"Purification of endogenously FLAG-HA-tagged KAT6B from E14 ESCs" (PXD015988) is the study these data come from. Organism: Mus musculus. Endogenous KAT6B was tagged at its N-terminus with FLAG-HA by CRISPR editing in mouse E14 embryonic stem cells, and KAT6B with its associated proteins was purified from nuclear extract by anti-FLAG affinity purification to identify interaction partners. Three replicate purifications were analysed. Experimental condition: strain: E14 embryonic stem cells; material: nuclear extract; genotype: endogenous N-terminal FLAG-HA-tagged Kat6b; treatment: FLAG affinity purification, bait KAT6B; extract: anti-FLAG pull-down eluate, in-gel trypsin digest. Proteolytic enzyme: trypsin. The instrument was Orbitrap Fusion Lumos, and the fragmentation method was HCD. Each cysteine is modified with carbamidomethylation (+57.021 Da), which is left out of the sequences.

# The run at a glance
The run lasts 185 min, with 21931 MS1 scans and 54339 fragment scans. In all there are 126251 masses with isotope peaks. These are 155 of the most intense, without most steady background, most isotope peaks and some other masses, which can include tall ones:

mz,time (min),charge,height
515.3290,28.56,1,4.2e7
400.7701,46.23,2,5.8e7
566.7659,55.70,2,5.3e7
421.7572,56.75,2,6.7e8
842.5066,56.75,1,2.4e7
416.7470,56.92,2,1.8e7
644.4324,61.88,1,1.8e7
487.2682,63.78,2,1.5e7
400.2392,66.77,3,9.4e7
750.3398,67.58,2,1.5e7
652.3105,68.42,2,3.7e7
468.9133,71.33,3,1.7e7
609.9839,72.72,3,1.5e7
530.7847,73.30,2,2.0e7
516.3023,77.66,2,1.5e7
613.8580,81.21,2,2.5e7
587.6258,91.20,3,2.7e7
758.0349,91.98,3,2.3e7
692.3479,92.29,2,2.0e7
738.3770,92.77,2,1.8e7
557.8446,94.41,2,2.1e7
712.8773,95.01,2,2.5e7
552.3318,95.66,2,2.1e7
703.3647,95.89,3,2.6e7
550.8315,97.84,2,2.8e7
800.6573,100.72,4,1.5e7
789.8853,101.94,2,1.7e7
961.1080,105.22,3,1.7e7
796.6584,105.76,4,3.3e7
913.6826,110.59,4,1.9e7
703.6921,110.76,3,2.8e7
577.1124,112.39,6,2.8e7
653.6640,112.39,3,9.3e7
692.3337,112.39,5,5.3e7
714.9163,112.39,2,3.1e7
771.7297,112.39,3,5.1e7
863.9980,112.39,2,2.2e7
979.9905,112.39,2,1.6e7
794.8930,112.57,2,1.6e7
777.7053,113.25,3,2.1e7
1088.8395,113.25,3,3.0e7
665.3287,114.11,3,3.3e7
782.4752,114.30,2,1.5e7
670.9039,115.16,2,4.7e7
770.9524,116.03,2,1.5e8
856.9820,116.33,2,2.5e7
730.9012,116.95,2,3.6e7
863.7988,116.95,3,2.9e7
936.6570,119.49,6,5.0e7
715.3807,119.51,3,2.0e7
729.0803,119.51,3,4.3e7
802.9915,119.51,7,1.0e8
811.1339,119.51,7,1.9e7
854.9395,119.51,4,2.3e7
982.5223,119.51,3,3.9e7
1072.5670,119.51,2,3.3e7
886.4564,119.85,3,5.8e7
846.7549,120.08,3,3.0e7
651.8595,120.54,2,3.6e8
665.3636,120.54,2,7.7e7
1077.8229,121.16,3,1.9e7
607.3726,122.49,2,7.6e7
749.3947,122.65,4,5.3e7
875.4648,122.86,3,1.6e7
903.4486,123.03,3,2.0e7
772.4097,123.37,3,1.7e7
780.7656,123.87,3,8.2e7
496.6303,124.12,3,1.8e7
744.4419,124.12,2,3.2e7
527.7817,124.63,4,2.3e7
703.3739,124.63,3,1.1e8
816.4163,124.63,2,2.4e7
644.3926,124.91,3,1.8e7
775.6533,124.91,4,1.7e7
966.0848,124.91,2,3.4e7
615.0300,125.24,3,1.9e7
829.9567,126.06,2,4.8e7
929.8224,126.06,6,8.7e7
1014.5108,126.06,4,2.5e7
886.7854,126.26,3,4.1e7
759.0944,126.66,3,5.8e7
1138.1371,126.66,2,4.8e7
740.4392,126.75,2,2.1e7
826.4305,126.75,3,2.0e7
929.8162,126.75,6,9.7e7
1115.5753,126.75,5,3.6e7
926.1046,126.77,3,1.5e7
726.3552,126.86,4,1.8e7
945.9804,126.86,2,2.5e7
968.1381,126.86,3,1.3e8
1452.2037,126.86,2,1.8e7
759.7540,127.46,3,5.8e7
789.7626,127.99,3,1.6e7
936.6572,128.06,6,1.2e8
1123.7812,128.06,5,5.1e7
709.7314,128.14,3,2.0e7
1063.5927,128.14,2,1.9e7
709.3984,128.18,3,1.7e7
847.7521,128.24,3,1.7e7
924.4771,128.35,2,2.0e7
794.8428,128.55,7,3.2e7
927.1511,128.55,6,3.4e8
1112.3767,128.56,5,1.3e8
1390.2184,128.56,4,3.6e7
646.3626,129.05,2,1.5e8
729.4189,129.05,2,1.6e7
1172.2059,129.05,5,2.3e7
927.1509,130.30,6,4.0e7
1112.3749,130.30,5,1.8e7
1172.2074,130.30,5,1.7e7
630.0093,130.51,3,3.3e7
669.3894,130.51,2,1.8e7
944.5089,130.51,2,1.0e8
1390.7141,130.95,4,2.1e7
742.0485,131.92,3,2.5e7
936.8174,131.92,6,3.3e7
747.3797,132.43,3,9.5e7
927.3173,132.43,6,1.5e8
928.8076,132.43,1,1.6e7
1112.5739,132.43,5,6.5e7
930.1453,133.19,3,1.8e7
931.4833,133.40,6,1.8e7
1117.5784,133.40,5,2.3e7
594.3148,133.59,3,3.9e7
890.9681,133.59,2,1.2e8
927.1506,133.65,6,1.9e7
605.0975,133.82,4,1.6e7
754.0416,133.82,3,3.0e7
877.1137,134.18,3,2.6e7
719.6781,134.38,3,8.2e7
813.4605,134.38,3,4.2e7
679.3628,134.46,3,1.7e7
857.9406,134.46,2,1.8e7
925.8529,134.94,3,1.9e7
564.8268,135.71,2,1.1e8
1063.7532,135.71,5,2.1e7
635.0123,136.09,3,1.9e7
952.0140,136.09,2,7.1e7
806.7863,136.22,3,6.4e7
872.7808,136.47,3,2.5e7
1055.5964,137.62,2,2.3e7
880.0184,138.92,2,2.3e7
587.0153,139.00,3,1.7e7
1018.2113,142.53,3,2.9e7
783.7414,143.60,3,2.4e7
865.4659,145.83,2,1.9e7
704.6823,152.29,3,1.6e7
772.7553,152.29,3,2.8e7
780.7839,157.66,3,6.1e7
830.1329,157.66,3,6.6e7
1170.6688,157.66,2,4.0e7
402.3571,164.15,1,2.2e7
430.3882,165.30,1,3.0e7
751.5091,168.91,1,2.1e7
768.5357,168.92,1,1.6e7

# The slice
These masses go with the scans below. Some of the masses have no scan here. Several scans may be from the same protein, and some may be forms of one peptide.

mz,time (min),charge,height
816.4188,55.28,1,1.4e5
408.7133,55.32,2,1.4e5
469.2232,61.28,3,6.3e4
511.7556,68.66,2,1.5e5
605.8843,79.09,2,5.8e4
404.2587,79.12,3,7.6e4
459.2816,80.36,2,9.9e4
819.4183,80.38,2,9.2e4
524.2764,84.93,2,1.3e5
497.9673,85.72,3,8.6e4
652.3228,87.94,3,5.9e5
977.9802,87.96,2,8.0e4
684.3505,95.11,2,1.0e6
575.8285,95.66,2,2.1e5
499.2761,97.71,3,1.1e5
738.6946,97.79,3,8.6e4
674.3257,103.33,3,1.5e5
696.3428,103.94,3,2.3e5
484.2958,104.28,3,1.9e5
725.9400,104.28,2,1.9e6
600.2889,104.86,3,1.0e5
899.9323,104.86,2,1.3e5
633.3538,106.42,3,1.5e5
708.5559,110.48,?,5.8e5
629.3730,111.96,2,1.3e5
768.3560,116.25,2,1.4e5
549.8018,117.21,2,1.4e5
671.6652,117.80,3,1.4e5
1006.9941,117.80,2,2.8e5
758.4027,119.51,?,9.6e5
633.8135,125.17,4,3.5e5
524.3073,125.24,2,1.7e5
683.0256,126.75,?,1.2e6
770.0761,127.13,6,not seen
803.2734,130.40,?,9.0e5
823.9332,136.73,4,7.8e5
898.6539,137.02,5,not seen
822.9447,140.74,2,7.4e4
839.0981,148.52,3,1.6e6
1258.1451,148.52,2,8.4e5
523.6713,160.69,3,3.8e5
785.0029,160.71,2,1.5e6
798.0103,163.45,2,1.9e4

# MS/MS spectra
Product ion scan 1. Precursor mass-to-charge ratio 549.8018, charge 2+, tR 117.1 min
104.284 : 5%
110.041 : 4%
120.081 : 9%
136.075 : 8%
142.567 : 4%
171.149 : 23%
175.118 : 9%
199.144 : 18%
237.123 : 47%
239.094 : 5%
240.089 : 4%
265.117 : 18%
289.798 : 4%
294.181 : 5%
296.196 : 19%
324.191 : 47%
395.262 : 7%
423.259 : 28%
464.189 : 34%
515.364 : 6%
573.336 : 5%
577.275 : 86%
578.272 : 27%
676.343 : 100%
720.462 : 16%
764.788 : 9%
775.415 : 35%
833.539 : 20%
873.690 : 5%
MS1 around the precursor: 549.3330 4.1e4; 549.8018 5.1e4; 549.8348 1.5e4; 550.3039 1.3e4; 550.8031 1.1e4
Peaks accounted for:
ion	m/z
y1 +R	175.118
y3 +CE	464.189
y4 +L	577.275
y5 +V	676.343
y6 +V	775.415
b3 +(pyro)-QLV	324.191
b4 +V	423.259
a3	296.196
a4	395.262
internal VV-CO	171.149
internal VV	199.144
Proposed sequence: (pyro)-QLVVVLCER
Confidence: high, 99%
Competing matches: none in contention
Source protein: Nuclear pore complex protein Nup160 (Nup160, Q9Z0W3)

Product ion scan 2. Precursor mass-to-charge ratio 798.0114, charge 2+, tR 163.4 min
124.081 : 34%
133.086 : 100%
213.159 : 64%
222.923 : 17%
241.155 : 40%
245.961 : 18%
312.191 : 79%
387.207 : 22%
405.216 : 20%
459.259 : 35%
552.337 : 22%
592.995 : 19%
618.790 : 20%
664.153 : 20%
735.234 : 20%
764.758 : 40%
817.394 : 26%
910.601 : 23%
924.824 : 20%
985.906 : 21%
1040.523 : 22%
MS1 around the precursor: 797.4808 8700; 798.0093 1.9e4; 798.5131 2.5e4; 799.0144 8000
Peaks accounted for:
ion	m/z
y8	910.601
b2 +(+26)-TL	241.155
b3 +A	312.191
b4 +F	459.259
a2	213.159
internal PVIEL	552.337
Proposed sequence: (+26)-TLAFLIPVIELIVK
Confidence: low, 40%
Competing matches: something unlisted, low, 60%
Source protein: ATP-dependent RNA helicase DDX18 (Ddx18, Q8K363), if the peptide is right

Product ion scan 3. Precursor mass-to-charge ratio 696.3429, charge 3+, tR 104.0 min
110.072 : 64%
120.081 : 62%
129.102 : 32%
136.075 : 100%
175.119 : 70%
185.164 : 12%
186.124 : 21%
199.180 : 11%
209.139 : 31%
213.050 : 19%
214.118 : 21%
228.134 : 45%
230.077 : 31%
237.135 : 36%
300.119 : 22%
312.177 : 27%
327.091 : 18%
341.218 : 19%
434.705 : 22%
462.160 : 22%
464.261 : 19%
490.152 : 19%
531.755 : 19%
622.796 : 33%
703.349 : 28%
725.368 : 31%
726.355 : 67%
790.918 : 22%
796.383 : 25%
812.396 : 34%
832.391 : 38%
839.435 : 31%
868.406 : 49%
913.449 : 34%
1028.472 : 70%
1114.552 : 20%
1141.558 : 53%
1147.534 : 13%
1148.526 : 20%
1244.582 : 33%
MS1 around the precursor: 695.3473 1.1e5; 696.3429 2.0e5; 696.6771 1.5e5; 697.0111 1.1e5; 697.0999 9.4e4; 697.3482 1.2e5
Peaks accounted for:
ion	m/z
y1 +R	175.119
y2 +H	312.177
y6	725.368
y7 +S	812.396
y8 +T	913.449
y9 +D	1028.472
y10 +L	1141.558
y14++	790.918
b2 +DN	230.077
b2-NH3	213.050
b4-NH3	327.091
b5-NH3	490.152
internal NV-CO	186.124
internal NV	214.118
internal LN	228.134
internal ILN	341.218
imm H	110.072
imm Y	136.075
Proposed sequence: DNGGYILNVLDTSGQDIHR
Confidence: high, 99%
Competing matches: none in contention
Source protein: GTPase ERas (Eras, Q7TN89)
Likely also present: HVINFDLPSDIEEYVHR [z=3] - b2 237.135, b4 464.261, y5 703.349, b6 726.355, y6 832.391, b7 839.435, y9 1147.534, y10 1244.582

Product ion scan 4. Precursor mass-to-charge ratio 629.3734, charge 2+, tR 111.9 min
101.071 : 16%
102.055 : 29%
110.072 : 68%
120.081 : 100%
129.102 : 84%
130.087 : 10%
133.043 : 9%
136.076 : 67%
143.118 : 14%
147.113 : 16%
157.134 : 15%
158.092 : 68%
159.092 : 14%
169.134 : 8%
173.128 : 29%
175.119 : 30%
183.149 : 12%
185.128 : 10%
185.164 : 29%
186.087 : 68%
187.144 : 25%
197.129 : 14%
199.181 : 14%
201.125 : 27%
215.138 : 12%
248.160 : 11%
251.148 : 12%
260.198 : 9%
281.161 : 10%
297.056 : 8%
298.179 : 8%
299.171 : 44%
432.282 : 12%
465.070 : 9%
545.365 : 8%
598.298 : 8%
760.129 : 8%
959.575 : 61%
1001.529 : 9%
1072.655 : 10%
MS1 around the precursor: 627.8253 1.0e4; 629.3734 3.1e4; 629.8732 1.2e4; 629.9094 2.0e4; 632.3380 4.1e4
Peaks accounted for:
ion	m/z
y1 +K	147.113
y2 +T	248.160
y4 +AL	432.282
y5 +I	545.365
y9	959.575
y10 +I	1072.655
b2 +NA	186.087
b3 +I	299.171
y1-H2O	129.102
y1-NH3	130.087
b3-H2O	281.161
a2	158.092
imm E	102.055
Proposed sequence: NAIAETIIALTK
Confidence: high, 99%
Competing matches: none in contention
Source protein: E3 ubiquitin-protein ligase MYCBP2 (Mycbp2, Q7TPH6)

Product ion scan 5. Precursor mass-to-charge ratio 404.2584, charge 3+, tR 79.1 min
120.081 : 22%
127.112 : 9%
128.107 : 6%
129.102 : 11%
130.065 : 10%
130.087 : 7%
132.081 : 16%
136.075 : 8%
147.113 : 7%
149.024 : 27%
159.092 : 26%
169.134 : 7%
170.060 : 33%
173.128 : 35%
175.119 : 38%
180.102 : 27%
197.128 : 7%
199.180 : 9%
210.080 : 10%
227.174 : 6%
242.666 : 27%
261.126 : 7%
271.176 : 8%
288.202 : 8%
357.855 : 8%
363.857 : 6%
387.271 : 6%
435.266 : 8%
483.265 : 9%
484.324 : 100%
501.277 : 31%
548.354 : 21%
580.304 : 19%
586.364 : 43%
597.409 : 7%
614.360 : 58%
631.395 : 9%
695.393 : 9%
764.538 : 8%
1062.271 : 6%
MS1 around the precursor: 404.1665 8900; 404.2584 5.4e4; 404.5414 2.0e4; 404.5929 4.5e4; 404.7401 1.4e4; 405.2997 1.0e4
Peaks accounted for:
ion	m/z
y1 +R	175.119
y2 +L	288.202
y3 +V	387.271
y4 +P	484.324
y4++	242.666
y5 +L	597.409
b5	501.277
b6 +I	614.360
y2-NH3	271.176
b5-H2O	483.265
a6	586.364
internal PV-CO	169.134
internal PV	197.128
internal IL-CO	199.180
internal IL	227.174
Proposed sequence: RGVTSILPVLR
Confidence: high, 99%
Competing matches: none in contention
Source protein: Stalled ribosome sensor GCN1 (Gcn1, E9PVA8)

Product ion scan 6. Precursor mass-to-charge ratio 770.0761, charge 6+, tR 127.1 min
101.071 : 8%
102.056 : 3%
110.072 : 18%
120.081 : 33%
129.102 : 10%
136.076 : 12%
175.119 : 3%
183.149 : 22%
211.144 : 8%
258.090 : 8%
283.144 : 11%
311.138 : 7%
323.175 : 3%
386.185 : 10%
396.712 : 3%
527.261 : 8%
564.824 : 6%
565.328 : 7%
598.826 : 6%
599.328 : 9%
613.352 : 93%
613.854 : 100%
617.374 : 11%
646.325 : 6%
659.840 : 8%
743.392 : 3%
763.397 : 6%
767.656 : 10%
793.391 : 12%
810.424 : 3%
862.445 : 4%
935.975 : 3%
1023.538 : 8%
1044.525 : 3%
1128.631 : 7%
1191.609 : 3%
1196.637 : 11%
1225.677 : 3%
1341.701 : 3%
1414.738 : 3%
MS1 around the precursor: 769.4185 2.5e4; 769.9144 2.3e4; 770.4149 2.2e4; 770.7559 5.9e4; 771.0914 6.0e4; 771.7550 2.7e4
Peaks accounted for: none made
Proposed sequence: no peptide assigned

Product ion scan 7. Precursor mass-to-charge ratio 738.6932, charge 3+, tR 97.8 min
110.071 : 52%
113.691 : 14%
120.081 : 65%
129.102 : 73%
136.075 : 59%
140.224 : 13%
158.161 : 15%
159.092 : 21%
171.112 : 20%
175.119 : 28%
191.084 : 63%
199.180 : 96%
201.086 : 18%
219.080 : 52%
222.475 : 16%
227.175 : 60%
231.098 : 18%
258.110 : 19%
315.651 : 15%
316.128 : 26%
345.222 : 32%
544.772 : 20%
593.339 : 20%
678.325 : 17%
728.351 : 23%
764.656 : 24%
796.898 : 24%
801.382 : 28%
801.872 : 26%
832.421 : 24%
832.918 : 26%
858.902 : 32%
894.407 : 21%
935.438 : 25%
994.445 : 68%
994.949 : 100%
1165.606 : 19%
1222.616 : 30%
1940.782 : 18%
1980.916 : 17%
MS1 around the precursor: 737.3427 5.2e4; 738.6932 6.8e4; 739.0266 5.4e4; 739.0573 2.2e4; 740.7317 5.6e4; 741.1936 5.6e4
Peaks accounted for:
ion	m/z
y1 +R	175.119
y3 +GL	345.222
y9++	544.772
y14++	801.382
y15++ +D	858.902
y16++ +A	894.407
y18++ +AE	994.445
b2 +LL	227.175
b17++	935.438
a2	199.180
imm F	120.081
y18++ 13C	994.949
Proposed sequence: LLAEADFGPPDERDDLDGLR
Confidence: fairly high, 90%
Competing matches: none in contention
Source protein: Putative ribosome-binding factor A, mitochondrial (Rbfa, Q6P3B9)

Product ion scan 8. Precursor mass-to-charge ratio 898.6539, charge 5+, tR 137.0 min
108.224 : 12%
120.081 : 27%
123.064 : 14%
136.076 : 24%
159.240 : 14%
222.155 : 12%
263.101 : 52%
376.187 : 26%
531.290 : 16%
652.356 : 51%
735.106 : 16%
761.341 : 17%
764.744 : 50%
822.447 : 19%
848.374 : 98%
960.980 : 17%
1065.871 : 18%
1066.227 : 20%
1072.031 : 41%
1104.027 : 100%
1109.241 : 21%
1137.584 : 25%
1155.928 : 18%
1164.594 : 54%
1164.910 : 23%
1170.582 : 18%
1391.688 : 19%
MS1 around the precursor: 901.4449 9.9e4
Peaks accounted for:
ion	m/z
y5	531.290
y7 +DD	761.341
y8 +S	848.374
b15++	822.447
imm F	120.081
imm Y	136.076
Proposed sequence: KGYLSFLVPSSLVDHLYLLPDEHLLTEDETTISDDADVAR via the M+2 peak
Confidence: low, 60%
Competing matches: something unlisted, low, 40%
Source protein: Nuclear pore complex protein Nup160 (Nup160, Q9Z0W3), if the peptide is right

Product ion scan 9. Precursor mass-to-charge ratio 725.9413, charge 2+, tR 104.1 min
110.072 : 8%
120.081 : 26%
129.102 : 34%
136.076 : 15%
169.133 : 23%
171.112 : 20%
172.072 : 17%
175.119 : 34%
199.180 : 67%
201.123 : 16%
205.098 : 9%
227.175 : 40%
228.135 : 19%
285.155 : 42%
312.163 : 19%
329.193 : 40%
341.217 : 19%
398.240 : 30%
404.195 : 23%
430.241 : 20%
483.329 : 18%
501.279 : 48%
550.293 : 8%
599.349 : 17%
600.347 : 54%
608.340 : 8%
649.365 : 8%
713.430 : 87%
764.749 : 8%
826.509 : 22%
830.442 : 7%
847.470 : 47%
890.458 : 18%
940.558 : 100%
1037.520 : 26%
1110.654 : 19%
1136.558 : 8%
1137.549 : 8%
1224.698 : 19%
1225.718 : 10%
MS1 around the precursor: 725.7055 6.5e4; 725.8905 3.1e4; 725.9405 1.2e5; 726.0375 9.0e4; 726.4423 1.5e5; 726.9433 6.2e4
Peaks accounted for:
ion	m/z
y1 +R	175.119
y3 +PG	329.193
y4 +T	430.241
y5 +A	501.279
y6 +V	600.347
y7 +I	713.430
y8 +I	826.509
y9 +N	940.558
y11 +GI	1110.654
y12 +N	1224.698
b2 +LL	227.175
b3 +N	341.217
b4 +G	398.240
y3-NH3	312.163
b6-NH3	608.340
a2	199.180
internal GI	171.112
internal NG	172.072
internal LN	228.135
internal LNG	285.155
Proposed sequence: LLNGINIIVATPGR
Confidence: high, 99%
Competing matches: none in contention
Source protein: ATP-dependent RNA helicase DDX18 (Ddx18, Q8K363)

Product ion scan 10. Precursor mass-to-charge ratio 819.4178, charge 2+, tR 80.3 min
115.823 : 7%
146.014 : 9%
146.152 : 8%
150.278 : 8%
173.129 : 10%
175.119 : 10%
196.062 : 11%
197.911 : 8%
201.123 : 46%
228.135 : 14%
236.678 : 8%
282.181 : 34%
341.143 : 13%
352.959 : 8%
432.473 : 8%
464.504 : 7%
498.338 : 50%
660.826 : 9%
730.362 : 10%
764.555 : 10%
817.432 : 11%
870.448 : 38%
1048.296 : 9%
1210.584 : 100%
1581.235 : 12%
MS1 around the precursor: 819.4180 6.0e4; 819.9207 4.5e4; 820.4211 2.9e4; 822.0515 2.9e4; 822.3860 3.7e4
Peaks accounted for:
ion	m/z
y1 +R	175.119
y4 +PLL	498.338
y7 +PCD	870.448
y10 +PEN	1210.584
b2 +VT	201.123
y11-H2O++	660.826
b3-H2O	282.181
a2	173.129
internal VQ	228.135
internal PEN	341.143
Proposed sequence: VTVQPENPCDPLLR
Confidence: fairly high, 90%
Competing matches: none in contention
Source protein: Growth/differentiation factor 3 (Gdf3, Q3ZB19)

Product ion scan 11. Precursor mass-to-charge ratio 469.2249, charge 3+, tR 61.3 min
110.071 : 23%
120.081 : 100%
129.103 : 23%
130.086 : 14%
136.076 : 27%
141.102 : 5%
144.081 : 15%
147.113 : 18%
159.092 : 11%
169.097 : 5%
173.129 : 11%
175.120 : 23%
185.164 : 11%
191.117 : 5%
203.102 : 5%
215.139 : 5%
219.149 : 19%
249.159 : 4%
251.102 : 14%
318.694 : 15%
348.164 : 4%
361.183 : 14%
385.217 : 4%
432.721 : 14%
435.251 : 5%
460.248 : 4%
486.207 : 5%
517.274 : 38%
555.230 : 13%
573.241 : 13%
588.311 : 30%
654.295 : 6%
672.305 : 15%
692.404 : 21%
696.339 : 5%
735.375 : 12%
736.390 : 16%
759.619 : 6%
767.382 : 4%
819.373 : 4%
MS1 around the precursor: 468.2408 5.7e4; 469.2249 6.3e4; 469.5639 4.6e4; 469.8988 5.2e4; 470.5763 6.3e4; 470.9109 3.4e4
Peaks accounted for:
ion	m/z
y1 +R	175.120
b6	588.311
b7 +F	735.375
b8++ +E	432.721
b3-H2O++	120.081
imm Y	136.076
Proposed sequence: KAGTVMFEYGM(ox)R
Confidence: fairly high, 85%
Competing matches: something unlisted, very low, 15%
Source protein: Nuclear pore complex protein Nup160 (Nup160, Q9Z0W3)

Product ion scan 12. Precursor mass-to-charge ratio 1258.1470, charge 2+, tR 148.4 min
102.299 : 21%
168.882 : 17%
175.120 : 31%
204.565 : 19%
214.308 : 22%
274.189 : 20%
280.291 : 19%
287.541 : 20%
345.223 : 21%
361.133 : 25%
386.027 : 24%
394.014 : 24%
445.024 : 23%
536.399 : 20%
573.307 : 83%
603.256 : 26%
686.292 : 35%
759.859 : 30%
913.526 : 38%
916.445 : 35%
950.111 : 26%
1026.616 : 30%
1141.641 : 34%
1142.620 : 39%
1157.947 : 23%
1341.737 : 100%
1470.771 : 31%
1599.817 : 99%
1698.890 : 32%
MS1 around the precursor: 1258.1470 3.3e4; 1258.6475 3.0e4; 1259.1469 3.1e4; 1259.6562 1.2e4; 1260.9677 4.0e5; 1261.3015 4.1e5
Peaks accounted for:
ion	m/z
y1 +R	175.120
y2 +V	274.189
y3 +A	345.223
y5 +NN	573.307
y8 +NLL	913.526
y9 +L	1026.616
y10 +D	1141.641
y12 +SL	1341.737
y13 +E	1470.771
y14 +E	1599.817
y15 +V	1698.890
b4	361.133
b9	916.445
b7-H2O	686.292
Proposed sequence: TSGDTLELVEESLDLNLLNNAVR
Confidence: high, 99%
Competing matches: none in contention
Source protein: Nuclear pore complex protein Nup160 (Nup160, Q9Z0W3)

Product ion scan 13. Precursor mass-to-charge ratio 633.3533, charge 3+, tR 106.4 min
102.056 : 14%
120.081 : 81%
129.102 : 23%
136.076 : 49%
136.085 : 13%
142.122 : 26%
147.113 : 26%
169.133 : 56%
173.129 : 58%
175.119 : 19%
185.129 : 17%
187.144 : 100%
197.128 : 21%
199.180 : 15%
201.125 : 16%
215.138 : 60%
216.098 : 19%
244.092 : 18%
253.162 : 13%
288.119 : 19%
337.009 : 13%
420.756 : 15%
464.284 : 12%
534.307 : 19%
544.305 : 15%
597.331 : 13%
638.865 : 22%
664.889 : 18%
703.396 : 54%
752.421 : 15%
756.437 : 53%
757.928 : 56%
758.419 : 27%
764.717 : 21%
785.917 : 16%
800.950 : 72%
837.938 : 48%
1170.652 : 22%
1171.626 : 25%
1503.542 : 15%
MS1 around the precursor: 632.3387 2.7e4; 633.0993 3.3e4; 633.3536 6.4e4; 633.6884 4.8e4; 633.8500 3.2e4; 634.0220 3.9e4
Peaks accounted for:
ion	m/z
y1 +K	147.113
y3++ +II	187.144
y10	1170.652
y14++	785.917
b2 +LT	215.138
b5 +LTD	544.305
y1-H2O	129.102
b2-H2O	197.128
b6-H2O	597.331
internal TDA	288.119
imm E	102.056
Proposed sequence: LTLTDAITEETTHVIIK
Confidence: fairly high, 90%
Competing matches: none in contention
Source protein: Breast cancer type 1 susceptibility protein homolog (Brca1, P48754)

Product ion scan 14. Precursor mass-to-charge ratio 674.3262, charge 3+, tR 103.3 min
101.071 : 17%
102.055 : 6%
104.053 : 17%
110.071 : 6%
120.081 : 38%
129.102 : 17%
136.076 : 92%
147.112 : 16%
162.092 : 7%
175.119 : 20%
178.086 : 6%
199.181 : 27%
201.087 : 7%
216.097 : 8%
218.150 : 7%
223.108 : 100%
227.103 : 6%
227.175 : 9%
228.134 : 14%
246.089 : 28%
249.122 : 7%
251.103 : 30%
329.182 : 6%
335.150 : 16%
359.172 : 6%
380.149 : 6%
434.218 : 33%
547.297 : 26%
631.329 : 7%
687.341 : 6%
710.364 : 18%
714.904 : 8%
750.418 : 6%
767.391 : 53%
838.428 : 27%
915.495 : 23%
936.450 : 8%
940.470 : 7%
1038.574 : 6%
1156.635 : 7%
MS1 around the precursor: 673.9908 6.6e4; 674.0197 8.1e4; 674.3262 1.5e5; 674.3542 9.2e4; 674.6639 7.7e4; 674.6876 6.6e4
Peaks accounted for:
ion	m/z
y1 +R	175.119
y2 +C	335.150
y3 +V	434.218
y4 +I	547.297
y5 +Y	710.364
y6 +G	767.391
y7 +A	838.428
b2 +MN	246.089
b3 +L	359.172
b6 +SQL	687.341
y17-NH3++	936.450
internal SQ	216.097
internal NL	228.134
internal LSQ	329.182
imm Q	101.071
imm M	104.053
imm Y	136.076
Proposed sequence: MNLSQLYGSSTAGYIVCR via the M+1 peak
Confidence: high, 99%
Competing matches: none in contention
Source protein: Nuclear pore complex protein Nup160 (Nup160, Q9Z0W3)

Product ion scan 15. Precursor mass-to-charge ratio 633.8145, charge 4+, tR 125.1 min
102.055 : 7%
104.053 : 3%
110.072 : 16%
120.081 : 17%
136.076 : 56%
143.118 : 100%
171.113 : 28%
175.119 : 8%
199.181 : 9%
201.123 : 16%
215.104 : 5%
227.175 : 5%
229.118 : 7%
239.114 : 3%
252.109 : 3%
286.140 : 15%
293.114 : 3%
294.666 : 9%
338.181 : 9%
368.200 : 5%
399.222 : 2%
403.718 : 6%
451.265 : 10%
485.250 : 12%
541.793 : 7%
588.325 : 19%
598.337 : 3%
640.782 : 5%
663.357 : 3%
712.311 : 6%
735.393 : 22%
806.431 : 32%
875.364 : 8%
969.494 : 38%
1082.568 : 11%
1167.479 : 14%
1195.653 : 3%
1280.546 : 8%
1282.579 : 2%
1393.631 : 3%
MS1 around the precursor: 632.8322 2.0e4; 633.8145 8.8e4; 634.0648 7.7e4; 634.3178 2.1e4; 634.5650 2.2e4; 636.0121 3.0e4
Peaks accounted for:
ion	m/z
y1 +R	175.119
y2 +Y	338.181
y3 +I	451.265
y4 +H	588.325
y4++	294.666
y5 +F	735.393
y5++	368.200
y6 +A	806.431
y6++	403.718
y7 +Y	969.494
y7++	485.250
y8 +L	1082.568
y8++	541.793
y9 +L	1195.653
y9++	598.337
b2 +AV	171.113
b3 +D	286.140
b4 +L	399.222
a2	143.118
internal LL-CO	199.181
internal DL-CO	201.123
internal VD	215.104
internal LL	227.175
internal DL	229.118
internal TH	239.114
internal HN	252.109
internal YE	293.114
imm E	102.055
imm M	104.053
imm H	110.072
imm F	120.081
imm Y	136.076
Proposed sequence: AVDLMTHNYYELLYAFHIYR
Confidence: high, 99%
Competing matches: none in contention
Source protein: Nuclear pore complex protein Nup160 (Nup160, Q9Z0W3)

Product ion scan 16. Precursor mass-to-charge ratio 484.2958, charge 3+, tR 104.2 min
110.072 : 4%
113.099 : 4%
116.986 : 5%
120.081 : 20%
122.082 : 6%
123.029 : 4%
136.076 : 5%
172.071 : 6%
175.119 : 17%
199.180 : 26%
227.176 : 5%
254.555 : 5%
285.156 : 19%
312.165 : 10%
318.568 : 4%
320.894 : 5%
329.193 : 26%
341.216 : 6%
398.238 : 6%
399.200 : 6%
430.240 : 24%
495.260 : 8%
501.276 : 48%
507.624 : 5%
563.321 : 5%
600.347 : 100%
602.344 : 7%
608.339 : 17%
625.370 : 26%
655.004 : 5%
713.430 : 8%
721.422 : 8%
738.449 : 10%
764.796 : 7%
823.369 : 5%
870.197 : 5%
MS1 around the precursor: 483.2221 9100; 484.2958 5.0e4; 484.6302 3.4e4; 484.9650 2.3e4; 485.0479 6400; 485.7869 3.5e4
The same neutral mass as scan 9, at another charge and at about the same time. The peaks in common include that scan's b3, b4, y1, y3, y4, y5, y6 and y7.
Peaks accounted for:
ion	m/z
y1 +R	175.119
y3 +PG	329.193
y4 +T	430.240
y5 +A	501.276
y6 +V	600.347
y7 +I	713.430
b2 +LL	227.176
b3 +N	341.216
b4 +G	398.238
b6 +IN	625.370
b7 +I	738.449
y3-NH3	312.165
b6-NH3	608.339
b7-NH3	721.422
a2	199.180
internal NG	172.071
internal LNG	285.156
internal NGIN	399.200
Proposed sequence: LLNGINIIVATPGR
Confidence: high, 99%
Competing matches: none in contention
Source protein: ATP-dependent RNA helicase DDX18 (Ddx18, Q8K363)

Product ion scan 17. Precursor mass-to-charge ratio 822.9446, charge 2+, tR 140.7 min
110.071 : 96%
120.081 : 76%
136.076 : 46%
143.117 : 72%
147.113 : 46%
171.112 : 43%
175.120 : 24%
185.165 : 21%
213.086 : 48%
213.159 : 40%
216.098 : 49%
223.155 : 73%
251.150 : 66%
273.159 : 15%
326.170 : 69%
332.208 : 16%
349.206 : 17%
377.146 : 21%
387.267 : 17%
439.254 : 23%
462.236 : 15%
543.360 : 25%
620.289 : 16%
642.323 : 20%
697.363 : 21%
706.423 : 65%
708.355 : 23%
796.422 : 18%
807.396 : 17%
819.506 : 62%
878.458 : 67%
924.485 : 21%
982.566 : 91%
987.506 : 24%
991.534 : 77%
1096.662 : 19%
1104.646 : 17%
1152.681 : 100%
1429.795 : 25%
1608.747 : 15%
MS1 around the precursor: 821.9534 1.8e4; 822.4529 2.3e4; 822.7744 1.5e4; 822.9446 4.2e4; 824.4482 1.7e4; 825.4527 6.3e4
Peaks accounted for:
ion	m/z
y1 +K	147.113
y6	708.355
y8 +AV	878.458
y9 +L	991.534
y10 +L	1104.646
y13 +PDL	1429.795
b2 +TN	216.098
internal PDL	326.170
internal PDLL	439.254
imm F	120.081
Proposed sequence: TNPDLLLAVFEDAVK
Confidence: fairly high, 90%
Competing matches: none in contention
Source protein: Zinc finger, C3H1-type containing (Zfc3h1, B2RT41)

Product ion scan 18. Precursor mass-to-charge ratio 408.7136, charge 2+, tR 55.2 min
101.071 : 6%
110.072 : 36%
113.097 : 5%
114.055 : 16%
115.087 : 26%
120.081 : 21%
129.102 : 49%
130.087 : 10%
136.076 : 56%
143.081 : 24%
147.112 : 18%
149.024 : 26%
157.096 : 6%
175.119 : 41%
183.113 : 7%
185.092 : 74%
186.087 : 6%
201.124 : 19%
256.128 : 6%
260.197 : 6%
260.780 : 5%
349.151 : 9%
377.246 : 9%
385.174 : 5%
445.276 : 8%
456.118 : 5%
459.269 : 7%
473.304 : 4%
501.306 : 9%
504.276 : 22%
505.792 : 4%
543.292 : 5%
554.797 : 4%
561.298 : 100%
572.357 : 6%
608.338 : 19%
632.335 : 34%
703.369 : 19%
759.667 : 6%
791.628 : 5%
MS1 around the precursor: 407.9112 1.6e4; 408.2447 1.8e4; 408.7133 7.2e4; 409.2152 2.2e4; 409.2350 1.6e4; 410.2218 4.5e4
Peaks accounted for:
ion	m/z
y1 +R	175.119
y4 +SLE	504.276
y5 +G	561.298
y6 +A	632.335
y7 +A	703.369
b1 +(ac)-A	114.055
b2 +A	185.092
b3 +A	256.128
y5-H2O	543.292
a2	157.096
internal AA-CO	115.087
internal AA	143.081
internal SL-H2O	183.113
internal SL	201.124
Proposed sequence: (ac)-AAAGSLER
Confidence: high, 99%
Competing matches: none in contention
Source protein: Nuclear pore complex protein Nup160 (Nup160, Q9Z0W3)

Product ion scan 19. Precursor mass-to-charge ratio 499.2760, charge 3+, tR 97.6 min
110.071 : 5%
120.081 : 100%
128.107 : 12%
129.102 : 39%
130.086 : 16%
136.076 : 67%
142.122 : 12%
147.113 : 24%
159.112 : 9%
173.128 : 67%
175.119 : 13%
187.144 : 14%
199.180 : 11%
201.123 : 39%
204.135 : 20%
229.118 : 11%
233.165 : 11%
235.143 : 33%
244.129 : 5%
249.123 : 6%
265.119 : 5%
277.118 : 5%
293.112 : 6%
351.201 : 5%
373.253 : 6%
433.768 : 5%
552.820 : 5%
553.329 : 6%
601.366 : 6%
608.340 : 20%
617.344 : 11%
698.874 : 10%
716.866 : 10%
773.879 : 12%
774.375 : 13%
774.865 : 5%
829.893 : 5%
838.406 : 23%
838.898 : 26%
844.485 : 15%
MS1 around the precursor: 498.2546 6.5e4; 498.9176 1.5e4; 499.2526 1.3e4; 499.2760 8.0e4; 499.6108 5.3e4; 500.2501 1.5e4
Peaks accounted for:
ion	m/z
y1 +R	175.119
y3 +VV	373.253
y5 +LD	601.366
y7 +DK	844.485
y9++ +FL	552.820
y10++ +E	617.344
y11++ +Y	698.874
y10-H2O++	608.340
a2	235.143
internal LD-CO	201.123
internal LD	229.118
internal DK	244.129
internal EF-CO	249.123
internal YE-CO	265.119
internal EF	277.118
internal YE	293.112
imm F	120.081
imm Y	136.076
Proposed sequence: VYEFLDKLDVVR
Confidence: high, 99%
Competing matches: none in contention
Source protein: 26S proteasome non-ATPase regulatory subunit 3 (Psmd3, P14685)

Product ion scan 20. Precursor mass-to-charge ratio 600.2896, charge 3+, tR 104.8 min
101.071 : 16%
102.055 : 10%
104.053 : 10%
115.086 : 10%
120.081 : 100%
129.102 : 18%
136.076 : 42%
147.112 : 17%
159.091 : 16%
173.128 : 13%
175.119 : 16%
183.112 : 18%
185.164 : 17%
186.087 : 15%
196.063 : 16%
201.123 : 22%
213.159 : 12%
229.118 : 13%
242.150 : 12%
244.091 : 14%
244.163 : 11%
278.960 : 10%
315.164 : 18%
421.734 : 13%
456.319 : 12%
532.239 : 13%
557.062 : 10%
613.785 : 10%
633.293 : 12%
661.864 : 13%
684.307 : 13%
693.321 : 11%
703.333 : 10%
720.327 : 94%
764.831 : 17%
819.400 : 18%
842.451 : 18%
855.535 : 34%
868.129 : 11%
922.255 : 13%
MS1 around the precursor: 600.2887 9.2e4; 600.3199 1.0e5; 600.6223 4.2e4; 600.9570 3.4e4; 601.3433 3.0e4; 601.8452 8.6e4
Peaks accounted for:
ion	m/z
y1 +R	175.119
y4 +ENN	532.239
y5 +T	633.293
y6 +S	720.327
y7 +V	819.400
b2 +GQ	186.087
imm Q	101.071
imm E	102.055
imm F	120.081
Proposed sequence: GQFCVFQLVSTENNR
Confidence: fairly high, 90%
Competing matches: none in contention
Source protein: Nuclear pore complex protein Nup160 (Nup160, Q9Z0W3)

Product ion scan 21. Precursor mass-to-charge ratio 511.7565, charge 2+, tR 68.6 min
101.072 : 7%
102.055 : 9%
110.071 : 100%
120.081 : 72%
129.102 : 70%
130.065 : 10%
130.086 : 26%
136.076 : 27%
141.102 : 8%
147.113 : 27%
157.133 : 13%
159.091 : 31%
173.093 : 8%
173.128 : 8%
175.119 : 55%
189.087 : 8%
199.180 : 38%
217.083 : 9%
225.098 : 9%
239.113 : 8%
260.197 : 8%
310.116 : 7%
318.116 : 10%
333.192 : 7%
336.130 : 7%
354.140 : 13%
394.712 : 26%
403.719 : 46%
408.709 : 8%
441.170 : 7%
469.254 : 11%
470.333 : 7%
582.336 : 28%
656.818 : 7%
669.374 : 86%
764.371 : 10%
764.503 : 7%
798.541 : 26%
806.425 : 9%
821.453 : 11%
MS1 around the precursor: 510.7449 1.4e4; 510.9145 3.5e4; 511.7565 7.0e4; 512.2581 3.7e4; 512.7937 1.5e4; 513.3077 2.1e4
Peaks accounted for:
ion	m/z
y1 +R	175.119
y3 +FF	469.254
y4 +L	582.336
y5 +S	669.374
y6 +H	806.425
y6++	403.719
b2 +DT	217.083
b3 +H	354.140
b4 +S	441.170
y6-H2O++	394.712
b3-H2O	336.130
a2	189.087
internal HS	225.098
internal TH	239.113
imm H	110.071
imm F	120.081
Proposed sequence: DTHSLFFR
Confidence: high, 99%
Competing matches: none in contention
Source protein: Dolichyl-diphosphooligosaccharide--protein glycosyltransferase 48 kDa subunit (Ddost, O54734)

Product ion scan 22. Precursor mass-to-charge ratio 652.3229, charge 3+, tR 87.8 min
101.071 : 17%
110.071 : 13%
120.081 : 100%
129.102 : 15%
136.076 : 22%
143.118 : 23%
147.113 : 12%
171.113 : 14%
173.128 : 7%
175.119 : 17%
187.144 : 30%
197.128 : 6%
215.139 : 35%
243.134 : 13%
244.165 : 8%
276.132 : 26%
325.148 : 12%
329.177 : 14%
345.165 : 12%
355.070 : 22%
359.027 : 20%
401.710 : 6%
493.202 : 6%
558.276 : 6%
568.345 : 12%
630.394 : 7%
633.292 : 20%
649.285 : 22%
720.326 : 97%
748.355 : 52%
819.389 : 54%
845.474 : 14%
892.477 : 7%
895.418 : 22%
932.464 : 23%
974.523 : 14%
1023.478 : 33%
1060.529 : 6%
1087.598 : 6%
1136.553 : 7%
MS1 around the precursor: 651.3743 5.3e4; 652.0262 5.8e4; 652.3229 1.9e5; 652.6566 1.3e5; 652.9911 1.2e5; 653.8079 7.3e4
Compared with scan 20, this peptide measures about 156.10 Da heavier. The peaks in common include that scan's y1, y5, y6 and y7.
Peaks accounted for:
ion	m/z
y1 +R	175.119
y5	633.292
y6 +S	720.326
y7 +V	819.389
y8 +L	932.464
y9 +Q	1060.529
b5	649.285
b5++	325.148
b6 +V	748.355
b7 +F	895.418
b8 +Q	1023.478
b9 +L	1136.553
internal QF	276.132
imm Q	101.071
imm F	120.081
Proposed sequence: RGQFCVFQLVSTENNR
Confidence: high, 99%
Competing matches: none in contention
Source protein: Nuclear pore complex protein Nup160 (Nup160, Q9Z0W3)

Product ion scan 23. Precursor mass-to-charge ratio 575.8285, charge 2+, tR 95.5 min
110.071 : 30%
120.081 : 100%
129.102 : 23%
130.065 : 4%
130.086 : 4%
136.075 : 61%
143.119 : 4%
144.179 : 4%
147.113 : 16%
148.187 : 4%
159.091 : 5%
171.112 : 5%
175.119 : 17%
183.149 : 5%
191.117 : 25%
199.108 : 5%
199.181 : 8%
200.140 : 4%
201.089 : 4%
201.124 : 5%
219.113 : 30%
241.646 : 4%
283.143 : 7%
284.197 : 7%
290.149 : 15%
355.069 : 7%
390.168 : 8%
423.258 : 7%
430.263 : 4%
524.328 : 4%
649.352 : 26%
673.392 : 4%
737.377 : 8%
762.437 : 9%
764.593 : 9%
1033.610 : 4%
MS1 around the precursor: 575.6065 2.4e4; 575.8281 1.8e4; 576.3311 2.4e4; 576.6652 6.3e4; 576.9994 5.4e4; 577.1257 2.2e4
Peaks accounted for:
ion	m/z
y1 +K	147.113
y3 +YL	423.258
y5 +PE	649.352
y6 +L	762.437
b2 +FA	219.113
b3 +A	290.149
y1-H2O	129.102
y1-NH3	130.086
a2	191.117
internal AV-CO	143.119
internal AV	171.112
internal AVL	284.197
imm F	120.081
imm Y	136.075
Proposed sequence: FAAVLPEYLK
Confidence: high, 99%
Competing matches: none in contention
Source protein: Condensin-2 complex subunit G2 (Ncapg2, Q6DFV1)

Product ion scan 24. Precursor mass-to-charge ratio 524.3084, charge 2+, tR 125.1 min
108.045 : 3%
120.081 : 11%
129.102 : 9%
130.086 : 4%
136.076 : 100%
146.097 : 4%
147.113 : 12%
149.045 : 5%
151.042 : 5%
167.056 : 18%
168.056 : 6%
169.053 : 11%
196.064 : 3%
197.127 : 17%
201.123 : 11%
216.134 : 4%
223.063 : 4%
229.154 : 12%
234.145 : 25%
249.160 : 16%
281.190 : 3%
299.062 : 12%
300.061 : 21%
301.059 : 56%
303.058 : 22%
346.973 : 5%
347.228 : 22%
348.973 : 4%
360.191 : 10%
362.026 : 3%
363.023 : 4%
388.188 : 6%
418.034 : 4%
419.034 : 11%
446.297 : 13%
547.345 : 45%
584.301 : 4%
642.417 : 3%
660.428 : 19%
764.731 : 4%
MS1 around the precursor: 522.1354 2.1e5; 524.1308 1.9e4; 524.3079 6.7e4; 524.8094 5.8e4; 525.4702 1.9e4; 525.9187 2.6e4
Peaks accounted for:
ion	m/z
y1 +K	147.113
y2 +S	234.145
y3 +L	347.228
y4 +V	446.297
y5 +T	547.345
y6 +L	660.428
b3 +(pyro)-QLY	388.188
y1-H2O	129.102
y1-NH3	130.086
y2-H2O	216.134
y6-H2O	642.417
b5-H2O	584.301
a2	197.127
a3	360.191
internal TV	201.123
imm Y	136.076
Proposed sequence: (pyro)-QLYLTVLSK
Confidence: high, 99%
Competing matches: none in contention
Source protein: Exportin-1 (Xpo1, Q6P5F9)

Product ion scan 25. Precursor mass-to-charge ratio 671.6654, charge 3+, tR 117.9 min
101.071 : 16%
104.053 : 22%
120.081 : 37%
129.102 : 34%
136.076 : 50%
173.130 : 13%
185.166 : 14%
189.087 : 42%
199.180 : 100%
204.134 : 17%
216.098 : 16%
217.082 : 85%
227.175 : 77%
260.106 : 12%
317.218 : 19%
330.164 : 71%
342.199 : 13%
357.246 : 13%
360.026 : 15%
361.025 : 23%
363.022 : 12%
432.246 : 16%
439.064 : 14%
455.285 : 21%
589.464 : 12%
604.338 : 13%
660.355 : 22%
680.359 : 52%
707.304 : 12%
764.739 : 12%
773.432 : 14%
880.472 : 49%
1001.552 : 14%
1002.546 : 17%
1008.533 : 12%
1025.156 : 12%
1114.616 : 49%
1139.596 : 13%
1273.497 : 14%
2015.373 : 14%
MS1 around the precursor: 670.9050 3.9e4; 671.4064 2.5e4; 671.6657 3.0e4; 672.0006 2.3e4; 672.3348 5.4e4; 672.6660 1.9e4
Peaks accounted for:
ion	m/z
y2 +GK	204.134
y3 +I	317.218
y4 +D	432.246
y6 +FT	680.359
y8 +SI	880.472
y9 +Q	1008.533
b2 +SE	217.082
b3 +L	330.164
y1-H2O	129.102
a2	189.087
internal SQ	216.098
internal QM	260.106
internal ELV	342.199
imm Q	101.071
imm M	104.053
imm F	120.081
Proposed sequence: SELVTESQMQSIFTDIGK
Confidence: high, 99%
Competing matches: none in contention
Source protein: Nuclear pore complex protein Nup160 (Nup160, Q9Z0W3)

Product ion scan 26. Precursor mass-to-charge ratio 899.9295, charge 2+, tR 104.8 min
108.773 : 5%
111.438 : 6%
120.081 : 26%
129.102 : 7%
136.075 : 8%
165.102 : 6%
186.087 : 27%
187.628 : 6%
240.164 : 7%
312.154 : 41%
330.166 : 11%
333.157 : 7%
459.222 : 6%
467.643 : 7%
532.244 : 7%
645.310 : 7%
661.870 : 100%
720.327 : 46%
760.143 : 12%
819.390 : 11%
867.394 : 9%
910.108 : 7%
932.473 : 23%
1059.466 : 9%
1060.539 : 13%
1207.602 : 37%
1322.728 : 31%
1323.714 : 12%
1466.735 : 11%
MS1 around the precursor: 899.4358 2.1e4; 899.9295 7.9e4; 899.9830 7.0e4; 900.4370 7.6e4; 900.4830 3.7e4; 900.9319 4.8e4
Same neutral mass as scan 20, at another charge and at about the same time. The peaks in common include scan 20's b2, y4, y6 and y7.
Peaks accounted for:
ion	m/z
y4	532.244
y6 +ST	720.327
y7 +V	819.390
y8 +L	932.473
y9 +Q	1060.539
y10 +F	1207.602
b2 +GQ	186.087
b3 +F	333.157
b7	867.394
imm F	120.081
Proposed sequence: GQFCVFQLVSTENNR
Confidence: high, 99%
Competing matches: none in contention
Source protein: Nuclear pore complex protein Nup160 (Nup160, Q9Z0W3)

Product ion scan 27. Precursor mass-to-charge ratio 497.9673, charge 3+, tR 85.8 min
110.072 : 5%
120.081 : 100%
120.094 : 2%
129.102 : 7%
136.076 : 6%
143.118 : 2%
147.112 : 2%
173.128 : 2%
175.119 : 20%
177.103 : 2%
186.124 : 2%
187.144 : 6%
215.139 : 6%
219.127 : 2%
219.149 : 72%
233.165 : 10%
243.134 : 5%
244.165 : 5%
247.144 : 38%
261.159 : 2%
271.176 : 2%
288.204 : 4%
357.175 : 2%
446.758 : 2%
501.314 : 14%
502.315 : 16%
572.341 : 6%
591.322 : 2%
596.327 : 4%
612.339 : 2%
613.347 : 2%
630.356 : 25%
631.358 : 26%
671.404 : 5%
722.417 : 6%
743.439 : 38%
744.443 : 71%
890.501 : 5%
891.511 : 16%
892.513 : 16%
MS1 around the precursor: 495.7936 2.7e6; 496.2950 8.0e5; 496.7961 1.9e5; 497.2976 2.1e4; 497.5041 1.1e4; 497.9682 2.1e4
Peaks accounted for:
ion	m/z
y1 +K	147.112
y2 +P	244.165
y5 +TLN	572.341
y6 +V	671.404
b7	722.417
y1-H2O	129.102
b6-H2O	591.322
a2	173.128
imm H	110.072
Proposed sequence: SLHASLLVVTLNPK
Confidence: fairly high, 90%
Competing matches: none in contention
Source protein: Growth/differentiation factor 3 (Gdf3, Q3ZB19)

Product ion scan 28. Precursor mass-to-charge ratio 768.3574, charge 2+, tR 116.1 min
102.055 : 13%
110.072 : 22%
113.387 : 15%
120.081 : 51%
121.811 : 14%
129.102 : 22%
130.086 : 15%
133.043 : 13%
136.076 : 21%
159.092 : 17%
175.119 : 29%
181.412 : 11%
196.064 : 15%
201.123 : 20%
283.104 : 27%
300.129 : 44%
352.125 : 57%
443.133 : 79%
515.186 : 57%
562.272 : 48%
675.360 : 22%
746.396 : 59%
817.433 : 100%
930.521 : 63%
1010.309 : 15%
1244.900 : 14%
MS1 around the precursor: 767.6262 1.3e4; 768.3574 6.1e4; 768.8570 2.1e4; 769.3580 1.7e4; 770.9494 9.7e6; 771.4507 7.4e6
Peaks accounted for:
ion	m/z
y1 +R	175.119
y4 +NCL	562.272
y5 +I	675.360
y6 +A	746.396
y7 +A	817.433
y8 +L	930.521
b3 +(pyro)-QGN	283.104
b4 +C	443.133
imm C(cam)	133.043
imm Y	136.076
Proposed sequence: (pyro)-QGNCYLAAINCLR
Confidence: high, 99%
Competing matches: none in contention
Source protein: Nuclear pore complex protein Nup160 (Nup160, Q9Z0W3)

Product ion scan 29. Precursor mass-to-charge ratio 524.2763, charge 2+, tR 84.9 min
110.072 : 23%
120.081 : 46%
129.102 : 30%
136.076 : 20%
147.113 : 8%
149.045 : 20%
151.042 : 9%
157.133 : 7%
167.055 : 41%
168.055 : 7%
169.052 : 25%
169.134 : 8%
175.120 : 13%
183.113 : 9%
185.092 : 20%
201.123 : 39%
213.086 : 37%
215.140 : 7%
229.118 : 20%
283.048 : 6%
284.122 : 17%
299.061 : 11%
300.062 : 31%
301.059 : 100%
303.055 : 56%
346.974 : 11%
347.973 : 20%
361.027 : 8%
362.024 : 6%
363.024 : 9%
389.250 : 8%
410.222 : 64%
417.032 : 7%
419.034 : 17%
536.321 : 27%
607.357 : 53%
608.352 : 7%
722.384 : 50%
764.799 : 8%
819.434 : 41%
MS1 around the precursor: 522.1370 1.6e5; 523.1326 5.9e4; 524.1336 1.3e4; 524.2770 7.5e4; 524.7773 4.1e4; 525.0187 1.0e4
Peaks accounted for:
ion	m/z
y1 +R	175.120
y3 +IT	389.250
y4 +F	536.321
y5 +A	607.357
y6 +D	722.384
y7 +P	819.434
y7++	410.222
b2 +ID	229.118
a2	201.123
internal PDA	284.122
imm F	120.081
Proposed sequence: IDPDAFITR
Confidence: high, 99%
Competing matches: none in contention
Source protein: Stalled ribosome sensor GCN1 (Gcn1, E9PVA8)

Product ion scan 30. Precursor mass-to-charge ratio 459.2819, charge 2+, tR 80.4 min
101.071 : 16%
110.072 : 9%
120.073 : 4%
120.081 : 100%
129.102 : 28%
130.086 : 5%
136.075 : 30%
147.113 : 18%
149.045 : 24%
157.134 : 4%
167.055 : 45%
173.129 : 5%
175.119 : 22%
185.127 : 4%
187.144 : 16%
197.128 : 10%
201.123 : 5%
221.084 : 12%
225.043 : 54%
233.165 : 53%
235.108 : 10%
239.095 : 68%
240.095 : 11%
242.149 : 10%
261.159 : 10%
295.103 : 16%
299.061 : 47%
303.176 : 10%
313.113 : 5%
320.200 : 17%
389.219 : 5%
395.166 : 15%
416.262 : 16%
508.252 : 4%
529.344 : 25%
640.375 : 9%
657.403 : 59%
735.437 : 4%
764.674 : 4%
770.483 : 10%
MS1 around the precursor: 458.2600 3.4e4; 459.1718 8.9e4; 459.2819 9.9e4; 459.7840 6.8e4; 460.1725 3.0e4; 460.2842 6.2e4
Peaks accounted for:
ion	m/z
y1 +R	175.119
y2 +Q	303.176
y3 +L	416.262
y4 +I	529.344
y5 +Q	657.403
y6 +L	770.483
b2 +FL	261.159
b3 +Q	389.219
y5-NH3	640.375
a2	233.165
imm Q	101.071
imm F	120.081
Proposed sequence: FLQILQR
Confidence: high, 99%
Competing matches: none in contention
Source protein: HAUS augmin-like complex, subunit 6 (Haus6, Q6NV99)

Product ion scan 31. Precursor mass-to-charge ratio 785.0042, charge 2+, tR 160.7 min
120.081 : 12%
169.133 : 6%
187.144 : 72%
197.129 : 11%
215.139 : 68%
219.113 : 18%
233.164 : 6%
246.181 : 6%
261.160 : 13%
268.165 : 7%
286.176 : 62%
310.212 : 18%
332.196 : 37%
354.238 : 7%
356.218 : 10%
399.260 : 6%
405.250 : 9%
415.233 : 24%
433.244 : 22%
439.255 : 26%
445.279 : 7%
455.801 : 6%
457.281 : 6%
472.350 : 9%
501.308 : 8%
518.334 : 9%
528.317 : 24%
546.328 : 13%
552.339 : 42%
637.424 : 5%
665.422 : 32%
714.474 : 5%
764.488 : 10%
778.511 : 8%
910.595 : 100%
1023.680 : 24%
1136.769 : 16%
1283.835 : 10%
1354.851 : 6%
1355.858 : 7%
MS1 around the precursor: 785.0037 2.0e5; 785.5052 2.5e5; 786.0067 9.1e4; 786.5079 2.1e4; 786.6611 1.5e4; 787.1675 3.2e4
Peaks accounted for:
ion	m/z
y2 +VK	246.181
y4 +LI	472.350
y6 +IE	714.474
y8 +PV	910.595
y8++	455.801
y9 +I	1023.680
y10 +L	1136.769
y11 +F	1283.835
b2 +TL	215.139
b3 +A	286.176
b4 +F	433.244
b5 +L	546.328
b2-H2O	197.129
b3-H2O	268.165
b4-H2O	415.233
b5-H2O	528.317
a2	187.144
a4	405.250
a5	518.334
internal AF	219.113
internal FL-CO	233.164
internal FL	261.160
internal IPV	310.212
internal LAF	332.196
internal IEL	356.218
internal PVIE	439.255
internal LAFL	445.279
internal PVIEL	552.339
internal PVIELI	665.422
imm F	120.081
Proposed sequence: TLAFLIPVIELIVK
Confidence: high, 99%
Competing matches: none in contention
Source protein: ATP-dependent RNA helicase DDX18 (Ddx18, Q8K363)

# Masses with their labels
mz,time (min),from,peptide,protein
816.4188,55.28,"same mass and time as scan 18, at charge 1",(ac)-AAAGSLER,Nup160
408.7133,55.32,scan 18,(ac)-AAAGSLER,Nup160
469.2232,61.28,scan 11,KAGTVMFEYGM(ox)R,Nup160
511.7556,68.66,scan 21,DTHSLFFR,Ddost
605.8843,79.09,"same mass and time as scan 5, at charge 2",RGVTSILPVLR,Gcn1
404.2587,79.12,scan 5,RGVTSILPVLR,Gcn1
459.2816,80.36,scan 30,FLQILQR,Haus6
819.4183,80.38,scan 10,VTVQPENPCDPLLR,Gdf3
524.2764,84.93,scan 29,IDPDAFITR,Gcn1
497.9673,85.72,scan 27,SLHASLLVVTLNPK,Gdf3
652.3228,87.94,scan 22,RGQFCVFQLVSTENNR,Nup160
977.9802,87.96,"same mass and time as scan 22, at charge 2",RGQFCVFQLVSTENNR,Nup160
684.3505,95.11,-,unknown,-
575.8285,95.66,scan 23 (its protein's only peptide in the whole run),FAAVLPEYLK,Ncapg2 (rests on one peptide)
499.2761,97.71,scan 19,VYEFLDKLDVVR,Psmd3
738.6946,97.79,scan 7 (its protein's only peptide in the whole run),LLAEADFGPPDERDDLDGLR,Rbfa (rests on one peptide)
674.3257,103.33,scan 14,MNLSQLYGSSTAGYIVCR via the M+1 peak,Nup160
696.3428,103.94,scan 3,DNGGYILNVLDTSGQDIHR,Eras
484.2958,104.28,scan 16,LLNGINIIVATPGR,Ddx18
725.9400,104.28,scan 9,LLNGINIIVATPGR,Ddx18
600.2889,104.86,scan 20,GQFCVFQLVSTENNR,Nup160
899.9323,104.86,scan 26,GQFCVFQLVSTENNR,Nup160
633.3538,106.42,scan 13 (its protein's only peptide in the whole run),LTLTDAITEETTHVIIK,Brca1 (rests on one peptide)
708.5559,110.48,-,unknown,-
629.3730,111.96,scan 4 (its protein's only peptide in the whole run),NAIAETIIALTK,Mycbp2 (rests on one peptide)
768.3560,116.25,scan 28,(pyro)-QGNCYLAAINCLR,Nup160
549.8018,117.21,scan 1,(pyro)-QLVVVLCER,Nup160
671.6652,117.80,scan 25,SELVTESQMQSIFTDIGK,Nup160
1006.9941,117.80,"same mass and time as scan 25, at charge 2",SELVTESQMQSIFTDIGK,Nup160
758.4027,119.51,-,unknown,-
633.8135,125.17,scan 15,AVDLMTHNYYELLYAFHIYR,Nup160
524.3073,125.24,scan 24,(pyro)-QLYLTVLSK,Xpo1
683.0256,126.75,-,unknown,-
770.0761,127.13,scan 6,unknown,-
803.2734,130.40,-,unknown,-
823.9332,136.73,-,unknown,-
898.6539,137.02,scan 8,KGYLSFLVPSSLVDHLYLLPDEHLLTEDETTISDDADVAR via the M+2 peak (uncertain),"Nup160, if the peptide is right"
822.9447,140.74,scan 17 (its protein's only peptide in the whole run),TNPDLLLAVFEDAVK,Zfc3h1 (rests on one peptide)
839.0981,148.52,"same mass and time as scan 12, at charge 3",TSGDTLELVEESLDLNLLNNAVR,Nup160
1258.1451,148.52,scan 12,TSGDTLELVEESLDLNLLNNAVR,Nup160
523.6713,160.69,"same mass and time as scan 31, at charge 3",TLAFLIPVIELIVK,Ddx18
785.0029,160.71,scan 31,TLAFLIPVIELIVK,Ddx18
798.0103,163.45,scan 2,(+26)-TLAFLIPVIELIVK (only a guess),"Ddx18, if the peptide is right"

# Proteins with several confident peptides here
- Scans 1, 11, 12, 14, 15, 18, 20, 22, 25, 26 and 28: 10 peptides of Nuclear pore complex protein Nup160 (Nup160, Q9Z0W3). These scans cover residues 2-9, 73-95, 141-158, 331-346, 667-684, 1002-1010, 1038-1057, 1062-1073 and 1087-1099 of its 1402 residues. Scan 8 may belong here too.
- Scans 5 and 29: 2 peptides of Stalled ribosome sensor GCN1 (Gcn1, E9PVA8). These scans cover residues 696-704 and 2259-2269 of its 2671 residues.
- Scans 9, 16 and 31: 2 peptides of ATP-dependent RNA helicase DDX18 (Ddx18, Q8K363). These scans cover residues 220-233 and 288-301 of its 660 residues. Scan 2 may belong here too.
- Scans 10 and 27: 2 peptides of Growth/differentiation factor 3 (Gdf3, Q3ZB19). These scans cover residues 215-242 of its 366 residues.